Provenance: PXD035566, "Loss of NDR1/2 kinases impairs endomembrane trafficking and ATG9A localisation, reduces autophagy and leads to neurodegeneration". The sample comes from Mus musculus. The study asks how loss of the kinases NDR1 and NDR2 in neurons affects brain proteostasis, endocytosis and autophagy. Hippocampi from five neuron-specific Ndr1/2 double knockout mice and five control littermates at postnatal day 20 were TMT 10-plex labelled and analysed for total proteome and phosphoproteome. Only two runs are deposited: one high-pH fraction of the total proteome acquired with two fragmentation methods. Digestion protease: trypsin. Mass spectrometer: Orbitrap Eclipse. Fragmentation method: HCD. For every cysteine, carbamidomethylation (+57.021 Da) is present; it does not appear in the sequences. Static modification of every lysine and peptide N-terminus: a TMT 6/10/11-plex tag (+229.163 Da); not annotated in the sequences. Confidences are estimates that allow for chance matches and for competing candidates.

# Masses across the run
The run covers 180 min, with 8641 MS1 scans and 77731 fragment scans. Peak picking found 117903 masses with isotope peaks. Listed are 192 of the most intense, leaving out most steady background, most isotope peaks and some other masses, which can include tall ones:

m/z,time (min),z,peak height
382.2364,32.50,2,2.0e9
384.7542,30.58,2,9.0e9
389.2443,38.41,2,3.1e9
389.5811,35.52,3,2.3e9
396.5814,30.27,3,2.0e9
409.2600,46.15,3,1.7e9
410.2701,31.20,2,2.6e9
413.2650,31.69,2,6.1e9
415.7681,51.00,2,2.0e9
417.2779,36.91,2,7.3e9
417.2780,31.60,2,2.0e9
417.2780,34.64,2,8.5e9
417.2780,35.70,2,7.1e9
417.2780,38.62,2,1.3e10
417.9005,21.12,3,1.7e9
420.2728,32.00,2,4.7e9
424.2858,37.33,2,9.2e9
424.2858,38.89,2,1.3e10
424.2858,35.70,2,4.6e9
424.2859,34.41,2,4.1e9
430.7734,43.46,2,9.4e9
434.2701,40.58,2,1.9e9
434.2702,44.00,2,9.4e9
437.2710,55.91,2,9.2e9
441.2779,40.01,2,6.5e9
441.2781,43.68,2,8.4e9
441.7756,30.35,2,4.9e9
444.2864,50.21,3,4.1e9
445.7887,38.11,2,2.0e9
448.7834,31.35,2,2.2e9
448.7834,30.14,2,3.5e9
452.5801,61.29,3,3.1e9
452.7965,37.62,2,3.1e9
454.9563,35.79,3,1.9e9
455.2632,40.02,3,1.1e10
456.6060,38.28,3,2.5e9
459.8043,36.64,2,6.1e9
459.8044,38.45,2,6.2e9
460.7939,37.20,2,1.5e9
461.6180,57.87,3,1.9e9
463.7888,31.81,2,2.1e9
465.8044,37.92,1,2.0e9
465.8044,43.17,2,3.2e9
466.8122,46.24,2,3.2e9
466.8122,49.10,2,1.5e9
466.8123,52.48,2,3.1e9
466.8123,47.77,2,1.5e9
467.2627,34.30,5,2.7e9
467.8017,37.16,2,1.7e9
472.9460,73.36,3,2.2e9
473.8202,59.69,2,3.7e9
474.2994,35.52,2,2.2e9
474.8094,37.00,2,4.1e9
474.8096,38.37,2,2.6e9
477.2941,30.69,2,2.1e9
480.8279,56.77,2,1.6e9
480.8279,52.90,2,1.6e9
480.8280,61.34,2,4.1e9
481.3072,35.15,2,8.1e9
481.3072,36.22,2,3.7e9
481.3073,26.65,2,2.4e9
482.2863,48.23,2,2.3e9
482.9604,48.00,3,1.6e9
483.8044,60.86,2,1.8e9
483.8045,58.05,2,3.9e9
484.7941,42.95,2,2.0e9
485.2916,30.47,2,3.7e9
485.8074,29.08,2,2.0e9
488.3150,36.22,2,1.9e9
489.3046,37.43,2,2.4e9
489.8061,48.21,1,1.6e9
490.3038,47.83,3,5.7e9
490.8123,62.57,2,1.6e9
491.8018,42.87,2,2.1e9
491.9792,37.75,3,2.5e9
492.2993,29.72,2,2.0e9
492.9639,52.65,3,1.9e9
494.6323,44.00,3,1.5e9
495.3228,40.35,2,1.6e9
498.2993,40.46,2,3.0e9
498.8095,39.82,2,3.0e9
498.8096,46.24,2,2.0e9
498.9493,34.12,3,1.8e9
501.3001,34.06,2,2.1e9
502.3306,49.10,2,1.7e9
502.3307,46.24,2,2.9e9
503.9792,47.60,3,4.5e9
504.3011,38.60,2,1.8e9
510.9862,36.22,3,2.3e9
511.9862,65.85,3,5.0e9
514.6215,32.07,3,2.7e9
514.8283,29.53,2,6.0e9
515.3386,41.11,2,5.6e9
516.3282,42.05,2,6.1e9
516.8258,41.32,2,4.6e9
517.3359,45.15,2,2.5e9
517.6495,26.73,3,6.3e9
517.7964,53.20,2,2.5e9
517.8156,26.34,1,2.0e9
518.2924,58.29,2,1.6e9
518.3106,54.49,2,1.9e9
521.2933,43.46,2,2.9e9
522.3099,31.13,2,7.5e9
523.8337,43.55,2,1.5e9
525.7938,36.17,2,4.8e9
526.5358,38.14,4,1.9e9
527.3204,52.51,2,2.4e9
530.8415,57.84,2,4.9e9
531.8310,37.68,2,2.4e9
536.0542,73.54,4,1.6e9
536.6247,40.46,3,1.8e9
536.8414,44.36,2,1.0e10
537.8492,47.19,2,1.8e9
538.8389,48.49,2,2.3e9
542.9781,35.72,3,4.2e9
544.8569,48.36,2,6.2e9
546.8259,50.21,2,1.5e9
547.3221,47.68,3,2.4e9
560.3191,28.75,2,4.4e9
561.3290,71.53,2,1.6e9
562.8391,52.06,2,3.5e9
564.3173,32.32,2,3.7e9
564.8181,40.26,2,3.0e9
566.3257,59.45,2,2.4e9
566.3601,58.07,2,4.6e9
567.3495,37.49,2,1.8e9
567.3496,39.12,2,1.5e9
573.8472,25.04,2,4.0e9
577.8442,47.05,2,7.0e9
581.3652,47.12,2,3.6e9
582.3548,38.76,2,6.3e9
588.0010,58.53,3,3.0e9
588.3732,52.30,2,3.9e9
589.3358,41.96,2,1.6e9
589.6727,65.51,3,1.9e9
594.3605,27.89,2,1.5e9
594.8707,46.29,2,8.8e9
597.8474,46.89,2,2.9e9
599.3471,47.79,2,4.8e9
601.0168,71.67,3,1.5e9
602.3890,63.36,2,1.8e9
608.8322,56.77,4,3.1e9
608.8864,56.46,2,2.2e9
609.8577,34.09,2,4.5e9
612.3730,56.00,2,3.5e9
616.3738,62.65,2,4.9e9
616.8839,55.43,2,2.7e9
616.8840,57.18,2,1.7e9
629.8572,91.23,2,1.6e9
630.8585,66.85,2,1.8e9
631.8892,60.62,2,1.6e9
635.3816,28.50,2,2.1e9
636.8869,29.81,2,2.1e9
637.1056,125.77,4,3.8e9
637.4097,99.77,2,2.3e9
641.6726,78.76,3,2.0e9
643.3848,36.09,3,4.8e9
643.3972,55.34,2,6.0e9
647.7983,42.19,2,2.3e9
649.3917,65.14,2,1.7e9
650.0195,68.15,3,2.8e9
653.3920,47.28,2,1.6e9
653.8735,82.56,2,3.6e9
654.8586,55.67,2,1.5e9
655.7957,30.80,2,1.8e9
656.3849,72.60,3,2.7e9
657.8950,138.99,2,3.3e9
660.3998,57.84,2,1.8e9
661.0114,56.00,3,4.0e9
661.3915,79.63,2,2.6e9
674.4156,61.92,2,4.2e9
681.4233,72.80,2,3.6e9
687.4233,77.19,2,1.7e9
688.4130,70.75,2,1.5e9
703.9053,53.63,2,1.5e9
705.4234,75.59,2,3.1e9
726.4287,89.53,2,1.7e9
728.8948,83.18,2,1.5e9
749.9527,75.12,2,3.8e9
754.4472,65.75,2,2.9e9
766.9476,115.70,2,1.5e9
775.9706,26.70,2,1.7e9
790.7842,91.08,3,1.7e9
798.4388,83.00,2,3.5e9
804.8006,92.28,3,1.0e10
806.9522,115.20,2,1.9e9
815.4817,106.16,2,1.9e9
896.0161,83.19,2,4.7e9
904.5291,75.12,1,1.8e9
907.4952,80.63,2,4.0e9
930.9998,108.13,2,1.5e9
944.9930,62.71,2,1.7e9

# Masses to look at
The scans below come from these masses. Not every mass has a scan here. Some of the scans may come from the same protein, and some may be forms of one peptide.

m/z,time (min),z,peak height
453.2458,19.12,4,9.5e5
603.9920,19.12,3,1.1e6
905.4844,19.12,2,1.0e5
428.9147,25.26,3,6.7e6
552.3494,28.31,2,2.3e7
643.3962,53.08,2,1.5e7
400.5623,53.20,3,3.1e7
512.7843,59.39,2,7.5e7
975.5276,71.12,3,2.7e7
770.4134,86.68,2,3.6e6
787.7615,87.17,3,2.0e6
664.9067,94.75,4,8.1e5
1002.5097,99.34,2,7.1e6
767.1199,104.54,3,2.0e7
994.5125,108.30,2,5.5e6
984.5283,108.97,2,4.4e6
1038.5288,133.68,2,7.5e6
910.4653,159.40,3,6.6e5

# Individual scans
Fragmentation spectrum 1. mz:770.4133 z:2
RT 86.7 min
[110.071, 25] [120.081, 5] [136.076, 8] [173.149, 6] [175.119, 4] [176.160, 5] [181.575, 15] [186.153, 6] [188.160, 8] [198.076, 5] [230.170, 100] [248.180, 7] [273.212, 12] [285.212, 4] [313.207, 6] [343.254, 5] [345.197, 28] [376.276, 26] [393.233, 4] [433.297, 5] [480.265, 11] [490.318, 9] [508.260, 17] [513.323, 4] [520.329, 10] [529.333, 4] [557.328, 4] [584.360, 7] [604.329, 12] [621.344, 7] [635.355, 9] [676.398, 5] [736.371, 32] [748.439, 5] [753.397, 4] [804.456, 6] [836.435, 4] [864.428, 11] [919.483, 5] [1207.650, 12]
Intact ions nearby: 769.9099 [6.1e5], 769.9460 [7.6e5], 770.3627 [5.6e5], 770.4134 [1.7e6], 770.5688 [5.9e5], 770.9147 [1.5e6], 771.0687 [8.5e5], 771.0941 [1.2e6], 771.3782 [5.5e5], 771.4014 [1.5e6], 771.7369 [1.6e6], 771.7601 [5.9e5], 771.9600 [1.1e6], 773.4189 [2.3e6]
Assignments:
y(1) +K	376.276
y(2) +N	490.318
y(3) +W	676.398
y(4) +Q	804.456
y(5) +D	919.483
b(1) +D	345.197
b(2) +Y	508.260
b(3) +I	621.344
b(4) +D	736.371
b(5) +Q	864.428
a(2)	480.265
a(5)	836.435
imm Y	136.076
intact tag	230.170
Candidate sequences:
  DYIDQWNK (99%)
Protein: Mitogen-activated protein kinase 9 (Mapk9, Q9WTU6) (or a close relative)

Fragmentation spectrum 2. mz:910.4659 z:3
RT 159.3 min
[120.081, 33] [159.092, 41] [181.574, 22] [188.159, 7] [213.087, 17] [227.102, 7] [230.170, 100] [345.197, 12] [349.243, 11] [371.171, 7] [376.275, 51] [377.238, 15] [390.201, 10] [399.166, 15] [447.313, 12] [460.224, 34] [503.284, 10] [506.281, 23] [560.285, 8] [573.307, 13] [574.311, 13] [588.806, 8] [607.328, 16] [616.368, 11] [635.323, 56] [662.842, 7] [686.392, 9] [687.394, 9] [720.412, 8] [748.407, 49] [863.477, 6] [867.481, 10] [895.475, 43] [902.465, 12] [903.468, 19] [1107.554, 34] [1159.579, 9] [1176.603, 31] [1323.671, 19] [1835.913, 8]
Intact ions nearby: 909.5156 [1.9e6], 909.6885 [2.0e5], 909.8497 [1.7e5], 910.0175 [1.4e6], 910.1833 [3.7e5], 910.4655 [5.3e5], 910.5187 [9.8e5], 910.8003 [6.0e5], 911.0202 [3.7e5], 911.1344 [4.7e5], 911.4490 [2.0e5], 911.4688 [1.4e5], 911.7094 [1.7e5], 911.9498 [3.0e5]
Assignments:
y(1) +K	376.275
y(5)	863.477
y(8) +PSE	1176.603
y(8)^2	588.806
y(9) +F	1323.671
b(1) +F	377.238
b(2) +E	506.281
b(3) +E	635.323
b(4) +L	748.407
b(5) +F	895.475
b(7) +PD	1107.554
y(8)-NH3	1159.579
a(1)	349.243
a(3)	607.328
a(4)	720.412
a(5)	867.481
PD internal	213.087
ELF internal	390.201
PDW internal	399.166
imm F	120.081
imm W	159.092
intact tag	230.170
Candidate sequences:
  FEELFPDWIFPSESERDK (99%)
Protein: Mitogen-activated protein kinase 9 (Mapk9, Q9WTU6)

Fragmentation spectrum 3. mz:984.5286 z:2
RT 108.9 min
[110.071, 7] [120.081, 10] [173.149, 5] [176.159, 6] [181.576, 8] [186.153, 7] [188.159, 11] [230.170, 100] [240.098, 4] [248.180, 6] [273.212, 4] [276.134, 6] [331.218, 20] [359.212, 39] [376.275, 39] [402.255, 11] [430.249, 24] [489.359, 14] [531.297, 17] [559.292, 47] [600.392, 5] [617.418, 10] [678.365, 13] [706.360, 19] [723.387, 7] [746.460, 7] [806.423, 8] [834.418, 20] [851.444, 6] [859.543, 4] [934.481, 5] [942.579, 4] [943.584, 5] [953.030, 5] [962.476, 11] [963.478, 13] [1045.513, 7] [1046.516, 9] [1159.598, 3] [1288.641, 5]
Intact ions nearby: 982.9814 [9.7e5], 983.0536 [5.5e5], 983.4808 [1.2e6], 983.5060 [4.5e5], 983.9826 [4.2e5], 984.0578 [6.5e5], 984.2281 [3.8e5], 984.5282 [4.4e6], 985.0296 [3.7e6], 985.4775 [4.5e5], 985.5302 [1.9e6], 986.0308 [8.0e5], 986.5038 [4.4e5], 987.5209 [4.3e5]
Assignments:
y(1) +K	376.275
y(2) +L	489.359
y(3) +Q	617.418
y(4) +E	746.460
y(5) +L	859.543
b(1) +E	359.212
b(2) +A	430.249
b(3) +E	559.292
b(4) +F	706.360
b(5) +Q	834.418
b(6) +Q	962.476
y(3)-NH3	600.392
y(6)-CH4SO	942.579
b(7)-CH4SO	1045.513
a(1)	331.218
a(2)	402.255
a(3)	531.297
a(4)	678.365
a(5)	806.423
a(6)	934.481
FQ internal	276.134
imm F	120.081
intact tag	230.170
y(6)-CH4SO M+1	943.584
b(6) M+1	963.478
b(7)-CH4SO M+1	1046.516
Candidate sequences:
  EAEFQQM[Oxidation]LEQLK (99%)
Protein: Sodium channel protein type 2 subunit alpha (Scn2a, B1AWN6) (or a close relative)

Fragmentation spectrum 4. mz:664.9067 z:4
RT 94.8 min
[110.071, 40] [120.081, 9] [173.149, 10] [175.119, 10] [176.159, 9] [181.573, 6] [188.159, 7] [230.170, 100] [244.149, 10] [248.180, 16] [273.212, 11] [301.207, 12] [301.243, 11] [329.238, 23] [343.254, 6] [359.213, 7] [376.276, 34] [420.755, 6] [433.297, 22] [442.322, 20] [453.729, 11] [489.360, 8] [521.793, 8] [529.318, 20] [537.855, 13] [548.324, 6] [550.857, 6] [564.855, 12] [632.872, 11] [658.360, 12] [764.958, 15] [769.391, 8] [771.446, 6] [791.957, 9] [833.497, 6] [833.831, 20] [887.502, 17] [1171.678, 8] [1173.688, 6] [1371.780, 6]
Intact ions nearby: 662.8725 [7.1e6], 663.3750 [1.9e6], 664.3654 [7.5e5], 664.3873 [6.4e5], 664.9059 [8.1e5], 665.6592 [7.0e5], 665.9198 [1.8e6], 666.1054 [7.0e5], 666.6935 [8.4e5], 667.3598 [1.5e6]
Assignments:
y(1) +K	376.276
y(5)^2	537.855
y(9)^2	764.958
b(1) +A	301.207
b(3) +LD	529.318
b(4) +E	658.360
b(5) +I	771.446
b(6)^2 +K	564.855
b(10)^2	791.957
a(1)	273.212
intact tag	230.170
Candidate sequences:
  ALDEIKPLEDLNNKK (99%)
Protein: Sodium channel protein type 2 subunit alpha (Scn2a, B1AWN6)

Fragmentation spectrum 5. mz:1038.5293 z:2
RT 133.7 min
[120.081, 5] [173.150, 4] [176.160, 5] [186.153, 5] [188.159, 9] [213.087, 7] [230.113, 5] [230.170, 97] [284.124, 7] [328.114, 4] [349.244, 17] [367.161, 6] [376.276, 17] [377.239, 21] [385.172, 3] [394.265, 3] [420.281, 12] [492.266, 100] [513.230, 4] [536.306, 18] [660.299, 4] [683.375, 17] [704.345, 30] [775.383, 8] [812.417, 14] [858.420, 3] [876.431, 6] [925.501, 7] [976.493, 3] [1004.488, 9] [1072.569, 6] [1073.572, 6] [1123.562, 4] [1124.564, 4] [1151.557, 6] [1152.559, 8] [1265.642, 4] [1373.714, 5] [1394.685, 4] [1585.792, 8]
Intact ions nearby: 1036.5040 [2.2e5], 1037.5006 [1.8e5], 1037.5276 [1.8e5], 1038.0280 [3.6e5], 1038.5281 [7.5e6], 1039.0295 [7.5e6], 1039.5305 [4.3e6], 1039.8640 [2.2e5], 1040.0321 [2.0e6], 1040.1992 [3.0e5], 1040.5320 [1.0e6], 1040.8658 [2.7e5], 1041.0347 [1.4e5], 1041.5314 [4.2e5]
Assignments:
y(1) +K	376.276
y(2) +C	536.306
y(3) +F	683.375
y(4) +E	812.417
y(5) +I	925.501
y(6) +F	1072.569
b(1) +F	377.239
b(2) +D	492.266
b(4) +PD	704.345
b(5) +A	775.383
b(6) +T	876.431
b(7) +Q	1004.488
b(8) +F	1151.557
b(6)-H2O	858.420
a(1)	349.244
a(7)	976.493
a(8)	1123.562
DP internal	213.087
TQ internal	230.113
PDA internal	284.124
DPD internal	328.114
PDAT internal	385.172
PDATQ internal	513.230
PDATQF internal	660.299
imm F	120.081
intact tag	230.170
y(6) M+1	1073.572
a(8) M+1	1124.564
b(8) M+1	1152.559
Candidate sequences:
  FDPDATQFIEFCK (99%)
Protein: Sodium channel protein type 2 subunit alpha (Scn2a, B1AWN6) (or a close relative)

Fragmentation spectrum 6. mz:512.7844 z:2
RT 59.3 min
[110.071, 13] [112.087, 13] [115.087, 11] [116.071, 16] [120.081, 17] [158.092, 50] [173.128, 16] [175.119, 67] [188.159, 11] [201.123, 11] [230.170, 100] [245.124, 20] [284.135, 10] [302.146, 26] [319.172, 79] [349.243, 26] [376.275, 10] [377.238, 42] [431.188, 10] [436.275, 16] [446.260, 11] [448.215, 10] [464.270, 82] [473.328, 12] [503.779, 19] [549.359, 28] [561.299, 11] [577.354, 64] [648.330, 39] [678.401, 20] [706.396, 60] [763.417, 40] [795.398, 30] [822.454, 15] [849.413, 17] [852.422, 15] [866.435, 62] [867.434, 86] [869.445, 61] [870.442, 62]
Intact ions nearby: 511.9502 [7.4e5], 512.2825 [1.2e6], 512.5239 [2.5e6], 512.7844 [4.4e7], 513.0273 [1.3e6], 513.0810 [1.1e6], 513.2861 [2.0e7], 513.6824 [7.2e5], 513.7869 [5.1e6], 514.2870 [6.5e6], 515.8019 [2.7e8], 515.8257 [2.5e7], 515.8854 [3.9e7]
Assignments:
y(1) +R	175.119
y(3) +GS	319.172
y(4) +E	448.215
y(5) +L	561.299
y(6) +S	648.330
b(1) +F	377.238
b(2) +S	464.270
b(3) +L	577.354
b(4) +E	706.396
b(5) +G	763.417
y(1)-NH3	158.092
y(2)-NH3	245.124
y(3)-NH3	302.146
y(4)-NH3	431.188
b(2)-H2O	446.260
a(1)	349.243
a(2)	436.275
a(3)	549.359
a(4)	678.401
prec-H2O^2	503.779
SL-CO internal	173.128
SL internal	201.123
imm R-NH3	112.087
imm F	120.081
intact tag	230.170
Candidate sequences:
  FSLEGSR (99%)
Protein: Sodium channel protein type 2 subunit alpha (Scn2a, B1AWN6)

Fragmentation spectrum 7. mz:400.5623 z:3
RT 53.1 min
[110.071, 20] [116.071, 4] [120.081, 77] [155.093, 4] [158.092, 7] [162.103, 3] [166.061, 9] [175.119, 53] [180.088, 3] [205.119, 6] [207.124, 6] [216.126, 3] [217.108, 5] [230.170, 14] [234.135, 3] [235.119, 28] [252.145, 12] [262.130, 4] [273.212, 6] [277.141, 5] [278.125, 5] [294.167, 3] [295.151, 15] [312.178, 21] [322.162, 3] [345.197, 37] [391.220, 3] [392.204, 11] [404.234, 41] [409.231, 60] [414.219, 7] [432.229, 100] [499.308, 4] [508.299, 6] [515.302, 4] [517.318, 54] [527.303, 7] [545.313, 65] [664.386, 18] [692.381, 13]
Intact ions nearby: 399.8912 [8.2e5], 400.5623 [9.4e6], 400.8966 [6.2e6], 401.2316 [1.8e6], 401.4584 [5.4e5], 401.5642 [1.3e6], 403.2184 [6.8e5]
Assignments:
y(1) +R	175.119
y(2) +H	312.178
y(3) +P	409.231
y(3)^2	205.119
y(4) +V	508.299
b(1) +D	345.197
b(2) +S	432.229
b(3) +L	545.313
b(4) +F	692.381
y(1)-NH3	158.092
y(2)-H2O	294.167
y(2)-NH3	295.151
y(3)-H2O	391.220
y(3)-NH3	392.204
b(2)-H2O	414.219
b(3)-H2O	527.303
a(2)	404.234
a(3)	517.318
a(4)	664.386
PH-CO internal	207.124
PH internal	235.119
imm H	110.071
imm F	120.081
intact tag	230.170
Candidate sequences:
  DSLFVPHR (99%)
Protein: Sodium channel protein type 2 subunit alpha (Scn2a, B1AWN6) (or a close relative)

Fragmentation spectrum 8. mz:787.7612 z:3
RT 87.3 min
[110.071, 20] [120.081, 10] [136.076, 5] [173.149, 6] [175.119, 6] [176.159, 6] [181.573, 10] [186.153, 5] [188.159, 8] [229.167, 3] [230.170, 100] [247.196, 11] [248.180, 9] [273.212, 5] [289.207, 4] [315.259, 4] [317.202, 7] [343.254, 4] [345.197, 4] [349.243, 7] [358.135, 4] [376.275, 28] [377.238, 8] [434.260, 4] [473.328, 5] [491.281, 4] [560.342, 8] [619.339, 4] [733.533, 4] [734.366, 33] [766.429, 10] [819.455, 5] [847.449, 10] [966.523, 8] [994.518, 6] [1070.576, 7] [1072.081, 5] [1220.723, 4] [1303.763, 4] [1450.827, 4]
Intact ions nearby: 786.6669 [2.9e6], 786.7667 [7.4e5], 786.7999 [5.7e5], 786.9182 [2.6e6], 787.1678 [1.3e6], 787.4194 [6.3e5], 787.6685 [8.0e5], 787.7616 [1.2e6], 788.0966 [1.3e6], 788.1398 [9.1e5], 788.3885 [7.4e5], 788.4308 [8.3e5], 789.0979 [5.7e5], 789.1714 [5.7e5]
Assignments:
y(1) +K	376.275
y(2) +K	733.533
y(5)^2 +EEQ	560.342
y(6) +T	1220.723
b(1) +F	377.238
b(2) +G	434.260
b(3) +G	491.281
b(4) +Q	619.339
b(5) +D	734.366
b(6) +I	847.449
b(7) +F	994.518
y(7)-CH4SO	1303.763
y(8)-CH4SO	1450.827
a(1)	349.243
a(6)	819.455
a(7)	966.523
prec-CH4SO^3	766.429
GGQD internal	358.135
imm F	120.081
intact tag	230.170
Candidate sequences:
  FGGQDIFM[Oxidation]TEEQKK (99%)
Protein: Sodium channel protein type 2 subunit alpha (Scn2a, B1AWN6) (or a close relative)

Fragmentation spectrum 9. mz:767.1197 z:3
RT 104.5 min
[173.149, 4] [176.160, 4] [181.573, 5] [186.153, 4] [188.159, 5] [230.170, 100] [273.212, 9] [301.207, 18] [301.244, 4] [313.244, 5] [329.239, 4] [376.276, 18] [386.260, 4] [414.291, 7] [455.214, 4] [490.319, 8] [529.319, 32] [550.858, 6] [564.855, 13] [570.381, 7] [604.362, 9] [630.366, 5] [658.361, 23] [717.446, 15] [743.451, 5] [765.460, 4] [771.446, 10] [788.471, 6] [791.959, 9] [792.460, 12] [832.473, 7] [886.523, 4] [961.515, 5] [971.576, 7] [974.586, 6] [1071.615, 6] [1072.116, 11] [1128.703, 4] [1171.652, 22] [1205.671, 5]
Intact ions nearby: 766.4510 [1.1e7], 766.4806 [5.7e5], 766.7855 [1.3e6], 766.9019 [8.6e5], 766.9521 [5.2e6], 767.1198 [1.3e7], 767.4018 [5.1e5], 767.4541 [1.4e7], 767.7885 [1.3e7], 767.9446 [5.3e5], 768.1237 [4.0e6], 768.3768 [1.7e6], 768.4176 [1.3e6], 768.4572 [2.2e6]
Compared with scan 4, the neutral mass is about 357.26 Da lighter. Recurring here: scan 4's b(1), b(3), b(4), b(5), b(6)^2, b(10)^2 and y(1).
Assignments:
y(1) +K	376.276
y(2) +N	490.319
y(3) +N	604.362
y(4) +L	717.446
y(5) +D	832.473
y(6) +E	961.515
y(8) +PL	1171.652
b(1) +A	301.207
b(2) +L	414.291
b(3) +D	529.319
b(4) +E	658.361
b(5) +I	771.446
b(6) +K	1128.703
b(6)^2	564.855
b(10)^2	791.959
a(1)	273.212
a(4)	630.366
a(5)	743.451
PLED internal	455.214
intact tag	230.170
b(10)^2 M+1	792.460
Candidate sequences:
  ALDEIKPLEDLNNK (99%)
Protein: Sodium channel protein type 2 subunit alpha (Scn2a, B1AWN6)

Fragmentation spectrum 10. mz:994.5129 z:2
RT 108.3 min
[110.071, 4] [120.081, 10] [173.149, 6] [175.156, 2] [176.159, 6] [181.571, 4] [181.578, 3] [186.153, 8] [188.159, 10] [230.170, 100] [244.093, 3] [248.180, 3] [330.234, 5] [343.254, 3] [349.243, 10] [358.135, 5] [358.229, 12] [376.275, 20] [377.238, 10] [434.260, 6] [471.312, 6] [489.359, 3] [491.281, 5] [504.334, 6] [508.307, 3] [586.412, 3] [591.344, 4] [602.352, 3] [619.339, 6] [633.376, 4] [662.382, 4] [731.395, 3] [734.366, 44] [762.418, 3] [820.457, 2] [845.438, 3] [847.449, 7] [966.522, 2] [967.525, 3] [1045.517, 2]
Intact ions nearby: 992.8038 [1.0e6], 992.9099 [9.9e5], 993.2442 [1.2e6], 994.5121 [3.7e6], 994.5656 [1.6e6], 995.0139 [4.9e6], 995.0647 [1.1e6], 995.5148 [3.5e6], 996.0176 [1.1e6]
Compared with scan 8, the neutral mass is about 373.25 Da lighter. Shared peaks include scan 8's b(1), b(2), b(3), b(4), b(5), b(6) and y(1).
Assignments:
y(1) +K	376.275
y(2) +Q	504.334
y(3) +E	633.376
y(4) +E	762.418
b(1) +F	377.238
b(2) +G	434.260
b(3) +G	491.281
b(4) +Q	619.339
b(5) +D	734.366
b(6) +I	847.449
a(1)	349.243
a(4)	591.344
GGQD internal	358.135
imm F	120.081
intact tag	230.170
Candidate sequences:
  FGGQDIFMTEEQK (99%)
Protein: Sodium channel protein type 2 subunit alpha (Scn2a, B1AWN6) (or a close relative)

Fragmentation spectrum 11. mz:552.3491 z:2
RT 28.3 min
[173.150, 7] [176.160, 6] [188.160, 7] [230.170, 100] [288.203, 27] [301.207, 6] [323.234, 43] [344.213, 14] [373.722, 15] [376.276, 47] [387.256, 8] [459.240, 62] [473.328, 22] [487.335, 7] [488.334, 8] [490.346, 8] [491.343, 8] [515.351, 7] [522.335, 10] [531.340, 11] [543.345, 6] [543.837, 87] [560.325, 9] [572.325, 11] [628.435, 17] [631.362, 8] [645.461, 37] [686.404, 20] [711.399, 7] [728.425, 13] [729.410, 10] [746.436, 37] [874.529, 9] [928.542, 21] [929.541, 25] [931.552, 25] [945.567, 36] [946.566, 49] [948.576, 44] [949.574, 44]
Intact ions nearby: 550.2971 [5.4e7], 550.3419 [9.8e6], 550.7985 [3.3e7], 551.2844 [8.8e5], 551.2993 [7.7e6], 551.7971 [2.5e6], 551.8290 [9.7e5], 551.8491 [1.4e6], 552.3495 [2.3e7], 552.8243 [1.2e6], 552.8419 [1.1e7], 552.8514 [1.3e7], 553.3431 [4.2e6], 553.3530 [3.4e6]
Assignments:
y(4)	515.351
y(5) +L	628.435
prec-H2O^2	543.345
prec-NH3^2	543.837
intact tag	230.170
Candidate sequences:
  VM[Oxidation]LLRAR (40%)
  something unlisted (60%)
Protein: Acyl-coenzyme A synthetase ACSM3, mitochondrial (Acsm3, Q3UNX5), if the peptide is right

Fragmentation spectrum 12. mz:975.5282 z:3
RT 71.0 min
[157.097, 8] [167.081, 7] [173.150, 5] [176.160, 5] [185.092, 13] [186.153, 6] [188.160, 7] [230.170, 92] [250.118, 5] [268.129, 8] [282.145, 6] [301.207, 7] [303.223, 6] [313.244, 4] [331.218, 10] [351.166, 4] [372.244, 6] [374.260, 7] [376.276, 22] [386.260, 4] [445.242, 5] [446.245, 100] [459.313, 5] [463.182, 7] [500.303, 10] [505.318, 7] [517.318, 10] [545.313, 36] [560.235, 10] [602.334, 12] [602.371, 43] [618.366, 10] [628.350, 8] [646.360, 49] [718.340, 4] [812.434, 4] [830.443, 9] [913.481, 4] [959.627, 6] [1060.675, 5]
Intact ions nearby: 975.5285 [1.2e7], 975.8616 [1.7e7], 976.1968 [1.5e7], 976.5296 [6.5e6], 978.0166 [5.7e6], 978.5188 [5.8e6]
Assignments:
y(1) +K	376.276
y(2) +E	505.318
y(3) +P	602.371
y(4) +K	959.627
y(5) +T	1060.675
b(1) +T	331.218
b(2) +D	446.245
b(3) +V	545.313
b(4) +T	646.360
b(6) +PS	830.443
b(4)-H2O	628.350
b(6)-H2O	812.434
b(7)-H2O	913.481
a(1)	303.223
a(3)	517.318
a(4)	618.366
PS-CO internal	157.097
PS-H2O internal	167.081
PS internal	185.092
SPP internal	282.145
TK internal	459.313
PSYD internal	463.182
PPSYD internal	560.235
intact tag	230.170
Candidate sequences:
  TDVTPSTTSPPSYDSVTKPEK (99%)
Protein: Sodium channel protein type 2 subunit alpha (Scn2a, B1AWN6)

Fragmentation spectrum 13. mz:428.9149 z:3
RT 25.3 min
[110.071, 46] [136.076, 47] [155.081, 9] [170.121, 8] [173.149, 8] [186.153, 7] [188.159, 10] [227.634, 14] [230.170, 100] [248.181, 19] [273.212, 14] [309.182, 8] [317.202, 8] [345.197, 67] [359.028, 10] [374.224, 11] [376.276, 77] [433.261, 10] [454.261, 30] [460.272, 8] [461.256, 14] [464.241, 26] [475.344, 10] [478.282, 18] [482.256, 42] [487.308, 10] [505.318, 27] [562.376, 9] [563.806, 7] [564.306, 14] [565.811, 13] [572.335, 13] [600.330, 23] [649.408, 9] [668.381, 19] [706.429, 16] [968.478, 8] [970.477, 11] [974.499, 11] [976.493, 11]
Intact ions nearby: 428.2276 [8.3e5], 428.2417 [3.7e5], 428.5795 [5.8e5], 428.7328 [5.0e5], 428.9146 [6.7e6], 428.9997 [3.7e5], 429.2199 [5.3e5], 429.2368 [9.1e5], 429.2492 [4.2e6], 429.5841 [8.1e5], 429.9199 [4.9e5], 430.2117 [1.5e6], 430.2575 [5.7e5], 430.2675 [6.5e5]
Assignments:
y(1) +K	376.276
y(2) +V	475.344
y(3) +S	562.376
y(4) +S	649.408
y(5) +G	706.429
b(1) +D	345.197
b(2) +H	482.256
b(2)-H2O	464.241
a(1)	317.202
a(2)	454.261
PG internal	155.081
imm H	110.071
intact tag	230.170
Candidate sequences:
  DHPGSSVK (99%)
Protein: Sodium channel protein type 2 subunit alpha (Scn2a, B1AWN6)

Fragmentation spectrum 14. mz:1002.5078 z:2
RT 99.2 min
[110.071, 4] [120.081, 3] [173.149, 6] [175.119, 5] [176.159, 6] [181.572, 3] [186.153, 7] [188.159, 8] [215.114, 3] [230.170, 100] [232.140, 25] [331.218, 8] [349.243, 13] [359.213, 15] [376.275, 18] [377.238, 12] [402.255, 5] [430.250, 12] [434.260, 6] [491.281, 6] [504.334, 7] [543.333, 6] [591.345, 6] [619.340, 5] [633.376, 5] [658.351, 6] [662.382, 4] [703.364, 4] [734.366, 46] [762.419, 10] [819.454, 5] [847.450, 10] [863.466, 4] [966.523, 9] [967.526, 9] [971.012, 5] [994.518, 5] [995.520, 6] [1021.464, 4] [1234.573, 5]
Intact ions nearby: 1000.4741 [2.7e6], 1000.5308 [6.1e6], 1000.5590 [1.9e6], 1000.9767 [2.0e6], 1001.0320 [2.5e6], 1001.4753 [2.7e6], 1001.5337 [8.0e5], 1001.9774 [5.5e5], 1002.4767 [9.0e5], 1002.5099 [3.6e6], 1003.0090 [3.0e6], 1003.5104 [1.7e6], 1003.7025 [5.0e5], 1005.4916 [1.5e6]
Relative to scan 10, the neutral mass is about 15.99 Da heavier. Shared peaks include scan 10's b(3), b(4), b(5), b(6), y(1), y(2), y(3) and y(4).
Assignments:
y(1) +K	376.275
y(2) +Q	504.334
y(3) +E	633.376
y(4) +E	762.419
y(5) +T	863.466
b(1) +F	377.238
b(2) +G	434.260
b(3) +G	491.281
b(4) +Q	619.340
b(5) +D	734.366
b(6) +I	847.450
b(7) +F	994.518
a(1)	349.243
a(4)	591.345
a(6)	819.454
a(7)	966.523
imm F	120.081
intact tag	230.170
a(7) M+1	967.526
b(7) M+1	995.520
Candidate sequences:
  FGGQDIFM[Oxidation]TEEQK (99%)
Protein: Sodium channel protein type 2 subunit alpha (Scn2a, B1AWN6) (or a close relative)
Likely interfering peptide: EALCGCTVNIPTIDGR/2 at m/z 1003.01, with y(1) 175.119, y(2) 232.140, b(2) 430.250, b(3) 543.333, y(6) 658.351, b(4) 703.364, b(7) 1021.464, b(9) 1234.573

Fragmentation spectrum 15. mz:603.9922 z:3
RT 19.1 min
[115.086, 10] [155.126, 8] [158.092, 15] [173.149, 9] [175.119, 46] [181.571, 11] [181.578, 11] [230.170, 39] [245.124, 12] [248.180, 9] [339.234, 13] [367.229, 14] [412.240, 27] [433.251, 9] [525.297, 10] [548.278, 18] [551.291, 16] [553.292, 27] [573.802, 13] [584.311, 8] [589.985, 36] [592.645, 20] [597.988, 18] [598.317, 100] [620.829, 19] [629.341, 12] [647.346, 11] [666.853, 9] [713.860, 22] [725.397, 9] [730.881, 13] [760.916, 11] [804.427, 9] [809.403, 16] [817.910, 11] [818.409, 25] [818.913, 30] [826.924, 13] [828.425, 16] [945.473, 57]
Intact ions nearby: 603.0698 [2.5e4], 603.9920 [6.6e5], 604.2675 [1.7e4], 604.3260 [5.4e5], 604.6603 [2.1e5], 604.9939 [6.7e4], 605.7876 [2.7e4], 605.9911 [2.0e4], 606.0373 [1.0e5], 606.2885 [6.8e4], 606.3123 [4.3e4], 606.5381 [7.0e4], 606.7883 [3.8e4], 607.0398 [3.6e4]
Assignments:
y(1) +R	175.119
y(5)	548.278
y(6) +V	647.346
y(9) +PSN	945.473
y(10)^2 +R	551.291
y(11)^2 +R	629.341
b(1) +H	367.229
b(3) +GE	553.292
b(5)^2 +RR	433.251
b(7)^2 +PS	525.297
y(1)-NH3	158.092
y(2)-NH3	245.124
y(11)-NH3^2	620.829
y(13)-NH3^2	713.860
b(8)-NH3^2	573.802
b(10)-NH3^2	666.853
b(11)-NH3^2	730.881
a(1)	339.234
prec-H2O^3	597.988
prec-NH3^3	598.317
intact tag	230.170
Candidate sequences:
  HGERRPSNVSQASR (99%)
Protein: Sodium channel protein type 2 subunit alpha (Scn2a, B1AWN6)

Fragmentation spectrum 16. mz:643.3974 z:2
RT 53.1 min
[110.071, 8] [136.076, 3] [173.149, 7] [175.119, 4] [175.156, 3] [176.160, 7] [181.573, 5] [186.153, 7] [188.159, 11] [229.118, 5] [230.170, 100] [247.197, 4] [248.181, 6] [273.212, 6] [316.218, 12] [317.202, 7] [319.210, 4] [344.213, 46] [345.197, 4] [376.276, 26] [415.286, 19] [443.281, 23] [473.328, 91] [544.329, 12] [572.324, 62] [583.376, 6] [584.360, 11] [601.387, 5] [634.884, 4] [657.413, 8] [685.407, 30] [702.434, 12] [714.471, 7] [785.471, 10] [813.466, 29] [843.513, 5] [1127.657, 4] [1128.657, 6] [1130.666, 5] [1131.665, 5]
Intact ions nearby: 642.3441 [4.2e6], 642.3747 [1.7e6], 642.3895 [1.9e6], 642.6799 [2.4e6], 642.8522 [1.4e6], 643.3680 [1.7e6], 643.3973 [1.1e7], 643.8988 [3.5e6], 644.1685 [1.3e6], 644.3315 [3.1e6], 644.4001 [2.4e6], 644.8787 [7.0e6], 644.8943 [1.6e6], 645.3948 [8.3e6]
Assignments:
y(1) +K	376.276
y(2) +P	473.328
y(3) +Q	601.387
y(4) +L	714.471
y(5) +E	843.513
b(1) +N	344.213
b(2) +V	443.281
b(3) +E	572.324
b(4) +L	685.407
b(5) +Q	813.466
y(3)-H2O	583.376
y(3)-NH3	584.360
a(1)	316.218
a(2)	415.286
a(3)	544.329
a(4)	657.413
a(5)	785.471
prec-NH3^2	634.884
VE internal	229.118
intact tag	230.170
Candidate sequences:
  NVELQPK (99%)
Protein: Sodium channel protein type 2 subunit alpha (Scn2a, B1AWN6) (or a close relative)

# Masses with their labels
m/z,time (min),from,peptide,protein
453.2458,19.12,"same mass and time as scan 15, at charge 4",HGERRPSNVSQASR,Scn2a
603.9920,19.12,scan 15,HGERRPSNVSQASR,Scn2a
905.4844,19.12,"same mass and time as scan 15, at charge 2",HGERRPSNVSQASR,Scn2a
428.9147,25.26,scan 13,DHPGSSVK,Scn2a
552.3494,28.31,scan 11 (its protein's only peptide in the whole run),VM[Oxidation]LLRAR (only a guess),"Acsm3, if the peptide is right (rests on one peptide)"
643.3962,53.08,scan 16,NVELQPK,Scn2a (or a close relative)
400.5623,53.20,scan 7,DSLFVPHR,Scn2a (or a close relative)
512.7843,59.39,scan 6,FSLEGSR,Scn2a
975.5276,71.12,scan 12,TDVTPSTTSPPSYDSVTKPEK,Scn2a
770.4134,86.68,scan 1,DYIDQWNK,Mapk9 (or a close relative)
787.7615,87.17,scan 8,FGGQDIFM[Oxidation]TEEQKK,Scn2a (or a close relative)
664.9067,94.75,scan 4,ALDEIKPLEDLNNKK,Scn2a
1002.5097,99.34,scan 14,FGGQDIFM[Oxidation]TEEQK,Scn2a (or a close relative)
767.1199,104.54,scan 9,ALDEIKPLEDLNNK,Scn2a
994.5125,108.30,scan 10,FGGQDIFMTEEQK,Scn2a (or a close relative)
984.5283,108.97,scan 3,EAEFQQM[Oxidation]LEQLK,Scn2a (or a close relative)
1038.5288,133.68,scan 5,FDPDATQFIEFCK,Scn2a (or a close relative)
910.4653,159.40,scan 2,FEELFPDWIFPSESERDK,Mapk9

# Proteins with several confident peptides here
- Scans 1 and 2: 2 peptides of Mitogen-activated protein kinase 9 (Mapk9, Q9WTU6). These scans cover residues 229-236 and 271-288 of its 423 residues. 1 of the peptides could also come from a close relative.
- Scans 3, 4, 5, 6, 7, 8, 9, 10, 12, 13, 14, 15 and 16: 12 peptides of Sodium channel protein type 2 subunit alpha (Scn2a, B1AWN6). These scans cover residues 443-454, 539-545, 609-630, 1036-1050, 1437-1443, 1484-1497, 1737-1744, 1806-1818 and 1964-1984 of its 2006 residues. 6 of the peptides could also come from a close relative.